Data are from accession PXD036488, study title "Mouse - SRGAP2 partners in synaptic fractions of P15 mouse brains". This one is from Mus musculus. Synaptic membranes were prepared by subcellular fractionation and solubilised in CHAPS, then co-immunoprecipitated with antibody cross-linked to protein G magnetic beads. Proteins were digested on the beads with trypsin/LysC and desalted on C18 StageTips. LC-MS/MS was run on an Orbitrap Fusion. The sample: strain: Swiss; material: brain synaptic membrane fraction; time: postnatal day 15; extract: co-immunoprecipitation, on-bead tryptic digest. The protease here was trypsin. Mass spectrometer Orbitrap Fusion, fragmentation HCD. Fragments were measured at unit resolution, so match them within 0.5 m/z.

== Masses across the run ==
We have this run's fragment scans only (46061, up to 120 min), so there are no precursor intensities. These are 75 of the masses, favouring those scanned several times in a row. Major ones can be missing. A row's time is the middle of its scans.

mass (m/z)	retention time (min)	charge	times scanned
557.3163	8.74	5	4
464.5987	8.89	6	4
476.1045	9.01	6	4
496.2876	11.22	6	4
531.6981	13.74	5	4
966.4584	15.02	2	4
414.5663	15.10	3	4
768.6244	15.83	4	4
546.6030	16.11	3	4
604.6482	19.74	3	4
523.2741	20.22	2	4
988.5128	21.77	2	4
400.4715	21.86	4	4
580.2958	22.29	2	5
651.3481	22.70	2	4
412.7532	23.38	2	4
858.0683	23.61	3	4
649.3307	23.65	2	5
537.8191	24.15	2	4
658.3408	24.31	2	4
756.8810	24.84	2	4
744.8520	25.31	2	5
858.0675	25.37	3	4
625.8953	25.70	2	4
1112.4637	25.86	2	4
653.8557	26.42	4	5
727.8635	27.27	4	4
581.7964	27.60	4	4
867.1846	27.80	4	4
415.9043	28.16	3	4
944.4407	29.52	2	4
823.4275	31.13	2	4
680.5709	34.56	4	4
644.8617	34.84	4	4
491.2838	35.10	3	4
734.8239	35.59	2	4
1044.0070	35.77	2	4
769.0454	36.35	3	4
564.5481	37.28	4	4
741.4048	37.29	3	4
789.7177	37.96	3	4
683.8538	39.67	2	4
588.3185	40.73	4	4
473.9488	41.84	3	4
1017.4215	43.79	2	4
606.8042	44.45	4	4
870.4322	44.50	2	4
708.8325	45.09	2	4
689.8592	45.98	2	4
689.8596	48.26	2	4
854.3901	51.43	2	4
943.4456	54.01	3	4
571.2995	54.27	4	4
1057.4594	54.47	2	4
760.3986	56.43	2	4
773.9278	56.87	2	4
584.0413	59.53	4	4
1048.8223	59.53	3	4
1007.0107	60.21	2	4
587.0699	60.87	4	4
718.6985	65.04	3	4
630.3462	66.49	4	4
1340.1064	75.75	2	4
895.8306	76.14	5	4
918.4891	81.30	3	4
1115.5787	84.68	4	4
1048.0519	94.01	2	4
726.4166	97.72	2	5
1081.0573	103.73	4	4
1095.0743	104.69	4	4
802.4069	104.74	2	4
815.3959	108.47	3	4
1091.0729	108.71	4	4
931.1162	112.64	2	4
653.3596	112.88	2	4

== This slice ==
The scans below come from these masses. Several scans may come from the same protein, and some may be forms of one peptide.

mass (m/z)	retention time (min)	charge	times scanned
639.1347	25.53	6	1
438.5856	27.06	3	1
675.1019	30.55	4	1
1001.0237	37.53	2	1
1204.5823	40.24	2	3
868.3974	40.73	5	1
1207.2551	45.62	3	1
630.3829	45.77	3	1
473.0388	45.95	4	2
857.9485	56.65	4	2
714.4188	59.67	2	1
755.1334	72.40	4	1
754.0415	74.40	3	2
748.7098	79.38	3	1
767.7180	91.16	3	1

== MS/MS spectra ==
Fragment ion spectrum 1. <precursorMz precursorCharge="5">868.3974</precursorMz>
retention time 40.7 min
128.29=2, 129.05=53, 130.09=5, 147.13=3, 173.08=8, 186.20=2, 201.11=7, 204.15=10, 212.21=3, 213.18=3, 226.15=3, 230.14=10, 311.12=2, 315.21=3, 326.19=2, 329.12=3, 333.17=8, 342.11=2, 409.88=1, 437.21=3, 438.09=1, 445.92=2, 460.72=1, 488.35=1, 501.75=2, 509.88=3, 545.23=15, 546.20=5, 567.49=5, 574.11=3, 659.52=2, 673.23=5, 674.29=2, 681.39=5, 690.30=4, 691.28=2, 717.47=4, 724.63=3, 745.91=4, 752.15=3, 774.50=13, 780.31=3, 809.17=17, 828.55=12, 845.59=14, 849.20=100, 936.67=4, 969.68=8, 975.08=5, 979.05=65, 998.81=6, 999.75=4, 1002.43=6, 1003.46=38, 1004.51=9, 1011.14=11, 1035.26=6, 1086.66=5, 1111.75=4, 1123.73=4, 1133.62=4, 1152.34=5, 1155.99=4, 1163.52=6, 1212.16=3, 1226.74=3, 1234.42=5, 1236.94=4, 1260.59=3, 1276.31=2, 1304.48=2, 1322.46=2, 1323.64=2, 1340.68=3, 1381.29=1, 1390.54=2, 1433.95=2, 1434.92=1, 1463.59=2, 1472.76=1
Likeliest peptide: VTKPDLVHQEAVDKEESYES[+79.9663]SGEHESLTMESLKPDEGK [35%]; else VTKPDLVHQEAVDKEESYESS[+79.9663]GEHESLTMESLKPDEGK [35%]; else VTKPDLVHQEAVDKEES[+79.9663]YESSGEHESLTMESLKPDEGK [10%]; else VTKPDLVHQEAVDKEESYESSGEHES[+79.9663]LTMESLKPDEGK [10%]
These differ only in where the modification sits.
Explained peaks, taking the likeliest candidate:
m/z 147.13: y1+
m/z 204.15: y2+
m/z 333.17: y3+
m/z 545.23: y5+
m/z 673.23: y6+
m/z 1002.43: y9+
m/z 1133.62: y10+
m/z 201.11: b2+
m/z 329.12: b3+
m/z 509.88: b9++
m/z 659.52: b12++
m/z 845.59: b15++
m/z 1226.74: b21++
m/z 129.05: y1-H2O+
m/z 315.21: y3-H2O+
m/z 1086.66: y20-H3PO4++
m/z 1340.68: y24-H3PO4++
m/z 311.12: b3-H2O+
m/z 173.08: a2+
m/z 849.20: parent-H3PO4^5
m/z 546.20: y5+ M+1

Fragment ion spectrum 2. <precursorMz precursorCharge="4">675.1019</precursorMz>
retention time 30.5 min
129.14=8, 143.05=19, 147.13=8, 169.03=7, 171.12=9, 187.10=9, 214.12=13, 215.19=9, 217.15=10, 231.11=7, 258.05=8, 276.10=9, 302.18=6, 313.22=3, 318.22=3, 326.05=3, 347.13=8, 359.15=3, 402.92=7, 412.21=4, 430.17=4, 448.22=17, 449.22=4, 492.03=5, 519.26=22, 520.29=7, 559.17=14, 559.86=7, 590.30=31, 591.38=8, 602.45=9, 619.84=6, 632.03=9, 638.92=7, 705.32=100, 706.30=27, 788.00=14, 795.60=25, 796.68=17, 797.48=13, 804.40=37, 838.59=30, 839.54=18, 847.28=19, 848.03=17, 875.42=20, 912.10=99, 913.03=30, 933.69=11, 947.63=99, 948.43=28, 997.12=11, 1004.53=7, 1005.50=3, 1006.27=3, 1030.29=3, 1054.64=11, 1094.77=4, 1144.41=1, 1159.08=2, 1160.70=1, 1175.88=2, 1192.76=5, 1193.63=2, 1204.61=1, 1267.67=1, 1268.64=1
Likeliest peptide: IGSGKFTLSGGNWN[+0.9840]TVSETAKDLVSK [20%]; else IGSGKFTLSGGN[+0.9840]WNTVSETAKDLVSK [10%]
These differ only in where the modification sits.
Explained peaks, taking the likeliest candidate:
m/z 147.13: y1+
m/z 847.28: y15++
m/z 875.42: y16++
m/z 947.63: y18++
m/z 632.03: y18+++
m/z 1054.64: y20++
m/z 171.12: b2+
m/z 258.05: b3+
m/z 590.30: b6+
m/z 804.40: b8+
m/z 402.92: b8++
m/z 129.14: y1-H2O+
m/z 217.15: y2-NH3+
m/z 143.05: a2+
m/z 591.38: b6+ M+1

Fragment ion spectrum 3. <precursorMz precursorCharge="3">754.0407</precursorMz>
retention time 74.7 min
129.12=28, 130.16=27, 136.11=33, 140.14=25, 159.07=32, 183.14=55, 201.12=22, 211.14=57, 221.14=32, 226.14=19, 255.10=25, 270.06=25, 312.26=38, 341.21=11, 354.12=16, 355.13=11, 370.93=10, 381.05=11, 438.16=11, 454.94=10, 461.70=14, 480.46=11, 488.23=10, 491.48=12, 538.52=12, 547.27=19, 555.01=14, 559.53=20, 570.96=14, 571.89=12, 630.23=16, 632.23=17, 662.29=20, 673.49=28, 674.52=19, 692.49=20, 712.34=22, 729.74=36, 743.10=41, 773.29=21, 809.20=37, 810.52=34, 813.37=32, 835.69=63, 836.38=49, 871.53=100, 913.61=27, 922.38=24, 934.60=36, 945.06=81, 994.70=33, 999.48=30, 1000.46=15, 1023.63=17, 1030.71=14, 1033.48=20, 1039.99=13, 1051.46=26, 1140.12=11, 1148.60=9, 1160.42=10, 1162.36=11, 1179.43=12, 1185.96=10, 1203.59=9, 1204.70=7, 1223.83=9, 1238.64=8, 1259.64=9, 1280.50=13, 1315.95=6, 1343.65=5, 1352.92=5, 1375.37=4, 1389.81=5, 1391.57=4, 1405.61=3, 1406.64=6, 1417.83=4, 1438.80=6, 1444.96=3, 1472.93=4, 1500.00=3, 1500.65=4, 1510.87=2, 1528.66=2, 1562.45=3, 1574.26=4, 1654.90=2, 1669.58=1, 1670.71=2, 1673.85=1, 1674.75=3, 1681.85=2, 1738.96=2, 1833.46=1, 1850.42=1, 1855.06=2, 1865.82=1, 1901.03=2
Likeliest peptide: NGTVM[+15.9949]APDLPEMLDLAGTRSR [99%]
Explained peaks:
m/z 381.05: y7++
m/z 438.16: y8++
m/z 673.49: y12++
m/z 729.74: y13++
m/z 1670.71: y15+
m/z 835.69: y15++
m/z 945.06: y17++
m/z 994.70: y18++
m/z 1500.65: b14+
m/z 922.38: b18++
m/z 255.10: b3-H2O+
m/z 354.12: b4-H2O+
m/z 871.53: y16++ or b17++

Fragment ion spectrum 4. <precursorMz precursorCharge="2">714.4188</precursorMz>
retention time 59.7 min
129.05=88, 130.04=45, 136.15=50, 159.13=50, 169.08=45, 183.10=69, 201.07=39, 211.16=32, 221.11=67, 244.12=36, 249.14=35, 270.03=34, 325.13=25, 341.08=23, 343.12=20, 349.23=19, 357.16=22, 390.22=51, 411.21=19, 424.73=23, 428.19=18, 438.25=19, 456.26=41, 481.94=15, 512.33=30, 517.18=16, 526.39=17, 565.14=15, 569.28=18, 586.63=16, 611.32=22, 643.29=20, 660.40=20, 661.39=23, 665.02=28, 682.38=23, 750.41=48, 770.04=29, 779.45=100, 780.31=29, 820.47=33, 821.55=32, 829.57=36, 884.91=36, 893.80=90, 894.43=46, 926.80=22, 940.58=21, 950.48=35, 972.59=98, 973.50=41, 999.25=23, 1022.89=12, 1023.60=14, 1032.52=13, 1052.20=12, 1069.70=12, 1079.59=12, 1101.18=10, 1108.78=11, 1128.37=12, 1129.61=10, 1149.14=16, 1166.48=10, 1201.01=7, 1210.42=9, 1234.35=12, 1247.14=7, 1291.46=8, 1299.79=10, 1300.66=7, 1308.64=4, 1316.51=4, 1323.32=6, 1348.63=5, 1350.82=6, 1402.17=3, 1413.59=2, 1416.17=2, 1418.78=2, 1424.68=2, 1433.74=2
Likeliest peptide: KDVLPQVLSVMAK [99%]
Explained peaks:
m/z 349.23: y3+
m/z 972.59: y9+
m/z 1299.79: y12+
m/z 244.12: b2+
m/z 343.12: b3+
m/z 456.26: b4+
m/z 893.80: b8+
m/z 1079.59: b10+
m/z 129.05: y1-H2O+
m/z 325.13: b3-H2O+
m/z 428.19: a4+
m/z 438.25: b4-H2O+ or y8++
m/z 973.50: y9+ M+1
m/z 1300.66: y12+ M+1

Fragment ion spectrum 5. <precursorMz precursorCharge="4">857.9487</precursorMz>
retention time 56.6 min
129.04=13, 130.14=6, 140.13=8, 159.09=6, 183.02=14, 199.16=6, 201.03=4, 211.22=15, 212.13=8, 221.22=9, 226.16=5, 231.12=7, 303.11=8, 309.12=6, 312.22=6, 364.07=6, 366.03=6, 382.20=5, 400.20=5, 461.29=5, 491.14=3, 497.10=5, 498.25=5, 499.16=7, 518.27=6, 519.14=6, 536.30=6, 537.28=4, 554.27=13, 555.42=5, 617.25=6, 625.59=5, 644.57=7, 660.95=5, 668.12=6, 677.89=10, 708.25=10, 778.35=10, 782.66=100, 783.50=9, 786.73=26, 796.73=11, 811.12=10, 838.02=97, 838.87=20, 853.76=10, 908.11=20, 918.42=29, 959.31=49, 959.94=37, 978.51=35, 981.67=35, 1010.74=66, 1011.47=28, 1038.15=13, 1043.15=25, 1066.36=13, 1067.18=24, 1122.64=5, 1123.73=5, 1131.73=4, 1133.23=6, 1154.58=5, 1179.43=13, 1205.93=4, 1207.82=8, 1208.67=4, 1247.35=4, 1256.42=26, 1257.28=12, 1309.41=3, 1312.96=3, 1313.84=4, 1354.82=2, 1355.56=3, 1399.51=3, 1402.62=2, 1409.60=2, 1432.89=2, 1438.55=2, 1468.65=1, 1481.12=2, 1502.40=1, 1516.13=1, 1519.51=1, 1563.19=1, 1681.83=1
Likeliest peptide: STGGPPGPGPLPGPQGLSSSSGSRELLGAELRTSPK [90%]
Explained peaks:
m/z 1313.84: y12+
m/z 981.67: y19++
m/z 1038.15: y20++
m/z 1066.36: y21++
m/z 786.73: y23+++
m/z 1207.82: y24++
m/z 1256.42: y25++
m/z 838.02: y25+++
m/z 1312.96: y26++
m/z 908.11: y27+++
m/z 959.31: y29+++
m/z 978.51: y30+++
m/z 1010.74: y31+++
m/z 1043.15: y32+++
m/z 303.11: b4+
m/z 400.20: b5+
m/z 497.10: b6+
m/z 554.27: b7+
m/z 708.25: b9+
m/z 918.42: b11+
m/z 1354.82: b16+
m/z 677.89: b16++
m/z 778.35: b18++
m/z 129.04: y1-H2O+
m/z 226.16: y2-H2O+
m/z 382.20: b5-H2O+
m/z 1179.43: y23++ or b26++
m/z 853.76: parent-H2O++++
m/z 555.42: b7+ M+1

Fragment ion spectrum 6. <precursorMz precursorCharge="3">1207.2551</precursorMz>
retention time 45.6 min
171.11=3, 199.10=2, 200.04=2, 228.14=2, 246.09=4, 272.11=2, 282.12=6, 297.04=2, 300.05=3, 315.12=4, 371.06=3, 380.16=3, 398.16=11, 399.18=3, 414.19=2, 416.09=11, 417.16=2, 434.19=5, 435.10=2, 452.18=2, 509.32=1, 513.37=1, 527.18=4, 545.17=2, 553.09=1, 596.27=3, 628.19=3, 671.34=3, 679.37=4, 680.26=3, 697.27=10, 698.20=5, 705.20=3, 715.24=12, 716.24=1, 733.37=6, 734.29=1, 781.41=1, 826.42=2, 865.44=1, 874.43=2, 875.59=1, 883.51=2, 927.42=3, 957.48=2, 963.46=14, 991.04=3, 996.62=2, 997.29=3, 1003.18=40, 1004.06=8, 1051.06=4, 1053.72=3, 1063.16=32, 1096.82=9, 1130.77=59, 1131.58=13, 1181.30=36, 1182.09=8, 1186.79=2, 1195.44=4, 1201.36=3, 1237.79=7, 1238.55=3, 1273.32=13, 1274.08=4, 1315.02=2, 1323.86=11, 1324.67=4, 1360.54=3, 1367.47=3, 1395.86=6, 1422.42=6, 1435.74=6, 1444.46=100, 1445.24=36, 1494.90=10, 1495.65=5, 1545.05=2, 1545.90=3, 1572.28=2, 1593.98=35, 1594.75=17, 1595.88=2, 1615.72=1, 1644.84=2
Likeliest peptide: SGTSTPTTPGSTAITPGTPPSYSSRTPGTPGTPSYPR [99%]
Explained peaks:
m/z 874.43: y8+
m/z 1003.18: y19++
m/z 1053.72: y20++
m/z 1130.77: y22++
m/z 1181.30: y23++
m/z 1273.32: y25++
m/z 1323.86: y26++
m/z 1367.47: y27++
m/z 1395.86: y28++
m/z 1444.46: y29++
m/z 963.46: y29+++
m/z 1494.90: y30++
m/z 1593.98: y32++
m/z 1063.16: y32+++
m/z 1096.82: y33+++
m/z 246.09: b3+
m/z 434.19: b5+
m/z 733.37: b8+
m/z 1360.54: b15+
m/z 1615.72: b18+
m/z 1422.42: b30++
m/z 315.12: b4-H2O+
m/z 416.09: b5-H2O+
m/z 715.24: b8-H2O+
m/z 1201.36: parent-H2O+++
m/z 417.16: b5-H2O+ M+1
m/z 716.24: b8-H2O+ M+1
m/z 734.29: b8+ M+1
m/z 875.59: y8+ M+1

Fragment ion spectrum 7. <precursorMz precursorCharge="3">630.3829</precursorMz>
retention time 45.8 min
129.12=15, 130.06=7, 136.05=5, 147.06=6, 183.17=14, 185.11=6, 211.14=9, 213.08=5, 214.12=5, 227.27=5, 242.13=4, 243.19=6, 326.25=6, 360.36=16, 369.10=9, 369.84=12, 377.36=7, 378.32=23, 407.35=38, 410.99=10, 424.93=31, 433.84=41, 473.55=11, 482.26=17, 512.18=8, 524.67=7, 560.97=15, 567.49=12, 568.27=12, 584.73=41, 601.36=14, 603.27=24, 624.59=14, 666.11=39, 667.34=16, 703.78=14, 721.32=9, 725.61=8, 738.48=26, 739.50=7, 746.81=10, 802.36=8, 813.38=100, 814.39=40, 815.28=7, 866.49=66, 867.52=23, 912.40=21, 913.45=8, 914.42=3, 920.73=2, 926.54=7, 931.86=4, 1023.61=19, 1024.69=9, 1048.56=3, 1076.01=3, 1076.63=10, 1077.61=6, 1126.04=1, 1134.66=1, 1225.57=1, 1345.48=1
Likeliest peptide: QLRLINQPLPDLKNVK [98%]
Explained peaks:
m/z 147.06: y1+
m/z 360.36: y3+
m/z 601.36: y5+
m/z 813.38: y7+
m/z 407.35: y7++
m/z 926.54: y8+
m/z 1023.61: y9+
m/z 512.18: y9++
m/z 746.81: y13++
m/z 242.13: b2+
m/z 738.48: b6+
m/z 369.84: b6++
m/z 866.49: b7+
m/z 433.84: b7++
m/z 482.26: b8++
m/z 1076.63: b9+
m/z 129.12: y1-H2O+
m/z 567.49: y10-H2O++
m/z 424.93: b7-H2O++
m/z 473.55: b8-H2O++
m/z 214.12: a2+
m/z 739.50: b6+ M+1
m/z 814.39: y7+ M+1
m/z 867.52: b7+ M+1
m/z 1024.69: y9+ M+1
m/z 1077.61: b9+ M+1

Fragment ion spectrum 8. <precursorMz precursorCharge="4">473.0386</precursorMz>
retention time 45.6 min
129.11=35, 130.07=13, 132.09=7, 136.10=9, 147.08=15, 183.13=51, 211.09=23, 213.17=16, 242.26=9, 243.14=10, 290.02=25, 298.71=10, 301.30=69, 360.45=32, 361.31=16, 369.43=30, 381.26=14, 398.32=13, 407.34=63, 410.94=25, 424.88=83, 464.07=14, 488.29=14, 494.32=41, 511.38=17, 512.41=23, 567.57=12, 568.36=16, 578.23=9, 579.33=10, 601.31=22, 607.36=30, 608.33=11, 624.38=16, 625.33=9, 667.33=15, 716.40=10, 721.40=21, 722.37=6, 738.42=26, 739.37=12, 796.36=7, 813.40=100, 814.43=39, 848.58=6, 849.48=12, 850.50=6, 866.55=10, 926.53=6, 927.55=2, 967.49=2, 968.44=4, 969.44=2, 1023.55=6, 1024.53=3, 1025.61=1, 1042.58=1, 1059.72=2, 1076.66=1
Same neutral mass as scan 7, at another charge and at about the same time. The peaks in common include scan 7's y1+, y3+, y5+, y7+, y7++, y8+, y9+ and y9++.
Likeliest peptide: QLRLINQPLPDLKNVK [99%]
Explained peaks:
m/z 147.08: y1+
m/z 360.45: y3+
m/z 488.29: y4+
m/z 601.31: y5+
m/z 301.30: y5++
m/z 716.40: y6+
m/z 813.40: y7+
m/z 407.34: y7++
m/z 926.53: y8+
m/z 464.07: y8++
m/z 1023.55: y9+
m/z 512.41: y9++
m/z 242.26: b2+
m/z 398.32: b3+
m/z 511.38: b4+
m/z 624.38: b5+
m/z 738.42: b6+
m/z 866.55: b7+
m/z 1076.66: b9+
m/z 129.11: y1-H2O+
m/z 796.36: y7-NH3+
m/z 381.26: b3-NH3+
m/z 494.32: b4-NH3+
m/z 607.36: b5-NH3+
m/z 721.40: b6-NH3+
m/z 848.58: b7-H2O+
m/z 849.48: b7-NH3+
m/z 1059.72: b9-NH3+
m/z 608.33: b5-NH3+ M+1
m/z 625.33: b5+ M+1
m/z 722.37: b6-NH3+ M+1
m/z 739.37: b6+ M+1
m/z 814.43: y7+ M+1
m/z 850.50: b7-NH3+ M+1
m/z 927.55: y8+ M+1
m/z 1024.53: y9+ M+1

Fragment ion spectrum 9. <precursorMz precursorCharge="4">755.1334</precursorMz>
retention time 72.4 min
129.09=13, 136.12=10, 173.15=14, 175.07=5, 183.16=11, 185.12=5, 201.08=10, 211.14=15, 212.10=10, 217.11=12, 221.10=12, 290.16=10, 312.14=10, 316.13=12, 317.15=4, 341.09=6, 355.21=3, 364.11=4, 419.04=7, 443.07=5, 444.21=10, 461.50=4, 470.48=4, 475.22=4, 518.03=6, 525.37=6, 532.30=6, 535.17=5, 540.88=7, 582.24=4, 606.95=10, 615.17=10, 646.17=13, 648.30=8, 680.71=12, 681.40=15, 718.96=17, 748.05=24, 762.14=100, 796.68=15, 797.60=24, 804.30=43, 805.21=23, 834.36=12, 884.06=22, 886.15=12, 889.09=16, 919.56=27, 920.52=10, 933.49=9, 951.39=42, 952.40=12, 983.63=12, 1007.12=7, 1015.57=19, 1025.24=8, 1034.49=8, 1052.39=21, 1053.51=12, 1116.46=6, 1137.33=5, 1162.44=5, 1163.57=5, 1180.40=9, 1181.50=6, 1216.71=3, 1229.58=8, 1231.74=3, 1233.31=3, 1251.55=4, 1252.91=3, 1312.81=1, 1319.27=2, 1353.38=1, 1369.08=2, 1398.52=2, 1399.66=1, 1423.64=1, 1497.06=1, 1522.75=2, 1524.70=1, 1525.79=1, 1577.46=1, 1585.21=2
Likeliest peptide: KDLQGMEGEKLPPVPFAQTFGTNLEDR [99%]
Explained peaks:
m/z 175.07: y1+
m/z 290.16: y2+
m/z 419.04: y3+
m/z 532.30: y4+
m/z 646.17: y5+
m/z 804.30: y7+
m/z 951.39: y8+
m/z 1052.39: y9+
m/z 1180.40: y10+
m/z 1251.55: y11+
m/z 1398.52: y12+
m/z 797.60: y14++
m/z 1015.57: y18++
m/z 1116.46: b10+
m/z 1229.58: b11+
m/z 615.17: b11++
m/z 1423.64: b13+
m/z 1522.75: b14+
m/z 762.14: b14++
m/z 884.06: b16++
m/z 919.56: b17++
m/z 983.63: b18++
m/z 933.49: y8-H2O+
m/z 1162.44: y10-H2O+
m/z 1163.57: y10-NH3+
m/z 1025.24: b19-H2O++
m/z 805.21: y7+ M+1
m/z 952.40: y8+ M+1
m/z 1053.51: y9+ M+1
m/z 1181.50: y10+ M+1
m/z 1399.66: y12+ M+1

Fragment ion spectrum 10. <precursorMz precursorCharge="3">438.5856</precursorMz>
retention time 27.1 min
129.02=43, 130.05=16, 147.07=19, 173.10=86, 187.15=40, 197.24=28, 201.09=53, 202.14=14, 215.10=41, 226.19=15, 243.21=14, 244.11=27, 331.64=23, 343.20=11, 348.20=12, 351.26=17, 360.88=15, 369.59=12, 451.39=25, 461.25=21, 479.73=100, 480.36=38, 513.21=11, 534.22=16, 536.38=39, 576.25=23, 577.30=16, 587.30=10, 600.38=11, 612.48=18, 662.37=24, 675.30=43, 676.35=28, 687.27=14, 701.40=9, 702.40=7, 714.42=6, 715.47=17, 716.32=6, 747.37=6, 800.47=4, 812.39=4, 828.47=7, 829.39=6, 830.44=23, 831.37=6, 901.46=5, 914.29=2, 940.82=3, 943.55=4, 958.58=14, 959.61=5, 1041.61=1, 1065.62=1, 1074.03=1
Likeliest peptide: ELLGAELRTSPK [99%]
Explained peaks:
m/z 147.07: y1+
m/z 244.11: y2+
m/z 701.40: y6+
m/z 351.26: y6++
m/z 830.44: y7+
m/z 901.46: y8+
m/z 451.39: y8++
m/z 958.58: y9+
m/z 479.73: y9++
m/z 536.38: y10++
m/z 243.21: b2+
m/z 129.02: y1-H2O+
m/z 226.19: y2-H2O+
m/z 812.39: y7-H2O+
m/z 215.10: a2+
m/z 831.37: y7+ M+1
m/z 959.61: y9+ M+1

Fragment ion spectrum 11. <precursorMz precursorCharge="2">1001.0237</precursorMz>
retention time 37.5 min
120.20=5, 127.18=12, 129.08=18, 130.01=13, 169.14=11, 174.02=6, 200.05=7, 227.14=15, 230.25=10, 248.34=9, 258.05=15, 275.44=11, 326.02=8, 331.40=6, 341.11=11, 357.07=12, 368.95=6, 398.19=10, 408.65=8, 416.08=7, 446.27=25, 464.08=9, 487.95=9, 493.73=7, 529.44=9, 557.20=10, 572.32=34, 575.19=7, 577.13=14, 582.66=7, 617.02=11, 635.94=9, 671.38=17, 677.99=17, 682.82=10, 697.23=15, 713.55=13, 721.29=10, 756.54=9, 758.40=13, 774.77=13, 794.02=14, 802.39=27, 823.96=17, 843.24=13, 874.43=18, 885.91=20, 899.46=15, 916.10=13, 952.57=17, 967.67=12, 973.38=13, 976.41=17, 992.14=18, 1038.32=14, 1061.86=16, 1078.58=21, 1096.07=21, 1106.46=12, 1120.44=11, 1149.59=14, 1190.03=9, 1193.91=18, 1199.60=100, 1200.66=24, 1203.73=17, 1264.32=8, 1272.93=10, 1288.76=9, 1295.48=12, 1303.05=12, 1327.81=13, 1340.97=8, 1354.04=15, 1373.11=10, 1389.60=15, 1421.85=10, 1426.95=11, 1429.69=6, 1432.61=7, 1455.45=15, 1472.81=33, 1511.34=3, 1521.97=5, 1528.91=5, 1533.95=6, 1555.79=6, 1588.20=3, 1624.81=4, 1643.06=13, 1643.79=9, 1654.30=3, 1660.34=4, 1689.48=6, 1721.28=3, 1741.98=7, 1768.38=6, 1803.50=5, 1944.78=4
Likeliest peptide: TEKGLSSVPEVAEVEPTTK [99%]
Explained peaks:
m/z 446.27: y4+
m/z 575.19: y5+
m/z 874.43: y8+
m/z 973.38: y9+
m/z 1199.60: y11+
m/z 1472.81: y14+
m/z 885.91: y17++
m/z 416.08: b4+
m/z 802.39: b8+
m/z 899.46: b9+
m/z 1327.81: b13+
m/z 1555.79: b15+
m/z 129.08: y1-H2O+
m/z 557.20: y5-H2O+
m/z 341.11: b3-H2O+
m/z 398.19: b4-H2O+
m/z 992.14: parent-H2O++
m/z 1200.66: y11+ M+1

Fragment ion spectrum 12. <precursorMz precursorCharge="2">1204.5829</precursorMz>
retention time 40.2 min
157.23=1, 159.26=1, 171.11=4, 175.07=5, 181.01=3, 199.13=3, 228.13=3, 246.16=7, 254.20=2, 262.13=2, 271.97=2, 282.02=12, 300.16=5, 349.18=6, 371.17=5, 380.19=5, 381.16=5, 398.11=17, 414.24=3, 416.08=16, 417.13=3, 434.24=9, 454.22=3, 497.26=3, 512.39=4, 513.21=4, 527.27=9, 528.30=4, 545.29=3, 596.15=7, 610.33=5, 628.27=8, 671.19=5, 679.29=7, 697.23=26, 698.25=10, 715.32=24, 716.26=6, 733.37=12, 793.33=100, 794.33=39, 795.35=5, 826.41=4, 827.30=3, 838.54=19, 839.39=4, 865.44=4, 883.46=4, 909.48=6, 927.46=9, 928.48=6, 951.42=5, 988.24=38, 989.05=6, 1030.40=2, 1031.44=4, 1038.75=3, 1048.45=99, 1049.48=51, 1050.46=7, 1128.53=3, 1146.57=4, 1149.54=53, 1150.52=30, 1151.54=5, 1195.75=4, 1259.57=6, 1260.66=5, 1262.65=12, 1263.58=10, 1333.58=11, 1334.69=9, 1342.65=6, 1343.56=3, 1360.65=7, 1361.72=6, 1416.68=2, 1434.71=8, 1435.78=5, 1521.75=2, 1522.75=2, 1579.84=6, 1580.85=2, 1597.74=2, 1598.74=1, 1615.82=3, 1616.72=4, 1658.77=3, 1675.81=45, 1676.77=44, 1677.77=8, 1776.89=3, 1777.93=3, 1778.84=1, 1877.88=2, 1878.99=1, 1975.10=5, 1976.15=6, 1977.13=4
Compared with scan 6, this peptide measures about 1211.59 Da lighter. Shared peaks include scan 6's b3+, b5+, b8+, b15+ and b18+. Shifted by that mass, divided by the ion's charge: scan 6's y29++ to 838.54 (y17++ here), y32++ to 988.24 (y20++ here).
Likeliest peptide: SGTSTPTTPGSTAITPGTPPSYSSR [99%]
Explained peaks:
m/z 175.07: y1+
m/z 262.13: y2+
m/z 349.18: y3+
m/z 793.33: y7+
m/z 951.42: y9+
m/z 1048.45: y10+
m/z 1149.54: y11+
m/z 1262.65: y12+
m/z 1333.58: y13+
m/z 1434.71: y14+
m/z 1521.75: y15+
m/z 1675.81: y17+
m/z 838.54: y17++
m/z 1776.89: y18+
m/z 1877.88: y19+
m/z 1975.10: y20+
m/z 988.24: y20++
m/z 246.16: b3+
m/z 434.24: b5+
m/z 733.37: b8+
m/z 1146.57: b13+
m/z 1259.57: b14+
m/z 1360.65: b15+
m/z 1615.82: b18+
m/z 679.29: y6-NH3+
m/z 1030.40: y10-H2O+
m/z 1031.44: y10-NH3+
m/z 1416.68: y14-H2O+
m/z 1658.77: y17-NH3+
m/z 228.13: b3-H2O+
m/z 416.08: b5-H2O+
m/z 715.32: b8-H2O+
m/z 1128.53: b13-H2O+
m/z 1342.65: b15-H2O+
m/z 1597.74: b18-H2O+
m/z 1195.75: parent-H2O++
m/z 794.33: y7+ M+1
m/z 1049.48: y10+ M+1
m/z 1150.52: y11+ M+1
m/z 1260.66: b14+ M+1
m/z 1263.58: y12+ M+1
m/z 1334.69: y13+ M+1
m/z 1343.56: b15-H2O+ M+1
m/z 1361.72: b15+ M+1
m/z 1435.78: y14+ M+1
m/z 1522.75: y15+ M+1
m/z 1616.72: b18+ M+1
m/z 1676.77: y17+ M+1
m/z 1777.93: y18+ M+1
m/z 1976.15: y20+ M+1

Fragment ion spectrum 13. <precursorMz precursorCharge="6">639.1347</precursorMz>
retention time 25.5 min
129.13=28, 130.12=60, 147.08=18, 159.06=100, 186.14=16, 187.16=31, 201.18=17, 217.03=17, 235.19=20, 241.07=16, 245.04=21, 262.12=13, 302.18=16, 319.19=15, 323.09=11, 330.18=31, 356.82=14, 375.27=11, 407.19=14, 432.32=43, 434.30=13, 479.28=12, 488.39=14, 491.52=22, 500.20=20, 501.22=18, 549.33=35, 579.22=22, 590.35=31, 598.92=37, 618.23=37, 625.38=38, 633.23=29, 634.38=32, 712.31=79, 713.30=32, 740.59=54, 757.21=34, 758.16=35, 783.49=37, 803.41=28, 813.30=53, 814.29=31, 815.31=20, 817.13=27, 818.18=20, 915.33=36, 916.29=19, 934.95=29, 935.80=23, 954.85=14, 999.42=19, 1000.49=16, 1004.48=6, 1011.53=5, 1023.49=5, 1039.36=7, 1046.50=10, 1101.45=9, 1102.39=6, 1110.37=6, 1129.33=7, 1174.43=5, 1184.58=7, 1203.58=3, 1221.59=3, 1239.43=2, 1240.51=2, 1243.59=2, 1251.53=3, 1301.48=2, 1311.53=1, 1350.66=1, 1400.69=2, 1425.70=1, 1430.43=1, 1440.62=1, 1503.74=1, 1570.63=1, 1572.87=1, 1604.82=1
Likeliest peptide: DEGKAPHWTSASLTEAAAHPHSPEM[+15.9949]KDQGGAGEGLSR with an M+1 precursor [95%]
Explained peaks:
m/z 262.12: y2+
m/z 375.27: y3+
m/z 432.32: y4+
m/z 618.23: y6+
m/z 803.41: y9+
m/z 1046.50: y11+
m/z 934.95: y18++
m/z 1039.36: y20++
m/z 740.59: y22+++
m/z 783.49: y23+++
m/z 817.13: y24+++
m/z 245.04: b2+
m/z 302.18: b3+
m/z 634.38: b12++
m/z 1004.48: b9-H2O+
m/z 217.03: a2+ or y4++
m/z 159.06: immonium W

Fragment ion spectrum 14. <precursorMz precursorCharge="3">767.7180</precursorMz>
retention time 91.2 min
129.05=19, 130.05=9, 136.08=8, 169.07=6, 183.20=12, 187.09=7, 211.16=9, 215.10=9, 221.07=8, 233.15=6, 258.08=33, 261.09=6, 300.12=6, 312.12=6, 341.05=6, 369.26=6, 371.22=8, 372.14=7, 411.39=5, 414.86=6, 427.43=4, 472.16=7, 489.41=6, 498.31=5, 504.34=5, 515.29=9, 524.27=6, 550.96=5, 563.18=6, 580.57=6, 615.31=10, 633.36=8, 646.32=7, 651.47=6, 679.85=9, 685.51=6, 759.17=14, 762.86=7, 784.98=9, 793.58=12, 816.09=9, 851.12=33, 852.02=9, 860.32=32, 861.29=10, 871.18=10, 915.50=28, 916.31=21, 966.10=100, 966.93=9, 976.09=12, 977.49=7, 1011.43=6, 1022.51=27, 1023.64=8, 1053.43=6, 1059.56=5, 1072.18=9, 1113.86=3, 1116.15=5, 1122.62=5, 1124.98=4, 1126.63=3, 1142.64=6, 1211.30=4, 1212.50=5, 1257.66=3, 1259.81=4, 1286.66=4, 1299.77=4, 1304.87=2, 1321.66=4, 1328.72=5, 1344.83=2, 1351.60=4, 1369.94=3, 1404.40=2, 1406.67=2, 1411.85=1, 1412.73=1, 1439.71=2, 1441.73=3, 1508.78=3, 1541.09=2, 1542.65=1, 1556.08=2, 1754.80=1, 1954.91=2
Likeliest peptide: AGELTEDEVERVITIMQ[+0.9840]NPR [80%]; else AGELTEDEVERVITIMQN[+0.9840]PR [15%]
These differ only in where the modification sits.
Explained peaks, taking the likeliest candidate:
m/z 515.29: y4+
m/z 646.32: y5+
m/z 759.17: y6+
m/z 860.32: y7+
m/z 679.85: y11++
m/z 793.58: y13++
m/z 851.12: y14++
m/z 915.50: y15++
m/z 966.10: y16++
m/z 1022.51: y17++
m/z 129.05: b2+
m/z 258.08: b3+
m/z 371.22: b4+
m/z 472.16: b5+
m/z 1328.72: b12+
m/z 1441.73: b13+
m/z 1542.65: b14+
m/z 369.26: y3-NH3+
m/z 498.31: y4-NH3+
m/z 1212.50: b11-NH3+
m/z 762.86: b14-H2O++
m/z 615.31: b11++ or y10++
m/z 861.29: y7+ M+1

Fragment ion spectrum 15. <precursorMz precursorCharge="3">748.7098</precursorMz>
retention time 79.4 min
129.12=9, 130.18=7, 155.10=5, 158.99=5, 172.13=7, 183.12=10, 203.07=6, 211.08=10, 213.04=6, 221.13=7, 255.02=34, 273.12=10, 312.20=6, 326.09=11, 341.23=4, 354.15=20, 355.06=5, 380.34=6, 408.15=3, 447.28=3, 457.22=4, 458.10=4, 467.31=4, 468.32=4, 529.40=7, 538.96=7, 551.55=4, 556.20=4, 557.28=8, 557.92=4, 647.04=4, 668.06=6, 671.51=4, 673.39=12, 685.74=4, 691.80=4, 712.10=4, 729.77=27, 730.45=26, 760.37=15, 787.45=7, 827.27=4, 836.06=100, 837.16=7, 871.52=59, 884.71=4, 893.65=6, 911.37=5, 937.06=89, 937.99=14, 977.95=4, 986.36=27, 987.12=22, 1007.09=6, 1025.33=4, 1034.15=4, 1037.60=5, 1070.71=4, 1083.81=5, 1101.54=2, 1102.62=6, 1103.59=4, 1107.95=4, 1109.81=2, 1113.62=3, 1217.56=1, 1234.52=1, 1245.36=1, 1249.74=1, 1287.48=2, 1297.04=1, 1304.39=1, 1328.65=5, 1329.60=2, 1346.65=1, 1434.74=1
Compared with scan 3, this peptide measures about 15.99 Da lighter. The peaks in common include scan 3's y12++, y13++ and y15++. Moved by the same mass, divided by the ion's charge: scan 3's y17++ to 937.06, y18++ to 986.36.
Likeliest peptide: NGTVMAPDLPEMLDLAGTRSR [99%]
Explained peaks:
m/z 760.37: y7+
m/z 673.39: y12++
m/z 729.77: y13++
m/z 787.45: y14++
m/z 836.06: y15++
m/z 871.52: y16++
m/z 937.06: y17++
m/z 986.36: y18++
m/z 172.13: b2+
m/z 273.12: b3+
m/z 671.51: b7+
m/z 1101.54: y10-H2O+
m/z 155.10: b2-NH3+
m/z 255.02: b3-H2O+
m/z 354.15: b4-H2O+
m/z 556.20: b6-H2O+
m/z 557.28: b6-NH3+
m/z 355.06: b4-H2O+ M+1

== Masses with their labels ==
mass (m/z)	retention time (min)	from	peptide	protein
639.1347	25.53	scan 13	DEGKAPHWTSASLTEAAAHPHSPEM[+15.9949]KDQGGAGEGLSR with an M+1 precursor	Map2
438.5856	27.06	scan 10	ELLGAELRTSPK	Agap2
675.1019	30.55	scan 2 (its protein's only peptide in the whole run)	IGSGKFTLSGGNWN[+0.9840]TVSETAKDLVSK (only a guess)	Rps6ka1, if the peptide is right (rests on one peptide)
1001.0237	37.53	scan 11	TEKGLSSVPEVAEVEPTTK	Map2
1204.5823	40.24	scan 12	SGTSTPTTPGSTAITPGTPPSYSSR	Map2
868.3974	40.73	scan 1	VTKPDLVHQEAVDKEESYES[+79.9663]SGEHESLTMESLKPDEGK (site uncertain)	Map2
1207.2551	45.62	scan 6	SGTSTPTTPGSTAITPGTPPSYSSRTPGTPGTPSYPR	Map2
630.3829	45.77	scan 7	QLRLINQPLPDLKNVK	Map2
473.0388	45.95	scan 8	QLRLINQPLPDLKNVK	Map2
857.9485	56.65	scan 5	STGGPPGPGPLPGPQGLSSSSGSRELLGAELRTSPK	Agap2
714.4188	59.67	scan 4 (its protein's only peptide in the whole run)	KDVLPQVLSVMAK	Pnma8b (rests on one peptide)
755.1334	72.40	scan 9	KDLQGMEGEKLPPVPFAQTFGTNLEDR	Map2
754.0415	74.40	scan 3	NGTVM[+15.9949]APDLPEMLDLAGTRSR	Map2
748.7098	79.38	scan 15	NGTVMAPDLPEMLDLAGTRSR	Map2
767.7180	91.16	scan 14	AGELTEDEVERVITIMQ[+0.9840]NPR (site uncertain)	Rps18

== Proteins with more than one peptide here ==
- Scans 1, 3, 6, 7, 8, 9, 11, 12, 13 and 15: 8 peptides of Microtubule-associated protein 2 (Map2, P20357). These scans cover residues 7-43, 209-235, 800-820, 1017-1035, 1120-1157, 1592-1628 and 1660-1675 of its 1828 residues.
- Scans 5 and 10: 2 peptides of Arf-GAP with GTPase, ANK repeat and PH domain-containing protein 2 (Agap2, Q3UHD9). These scans cover residues 349-384 of its 1186 residues.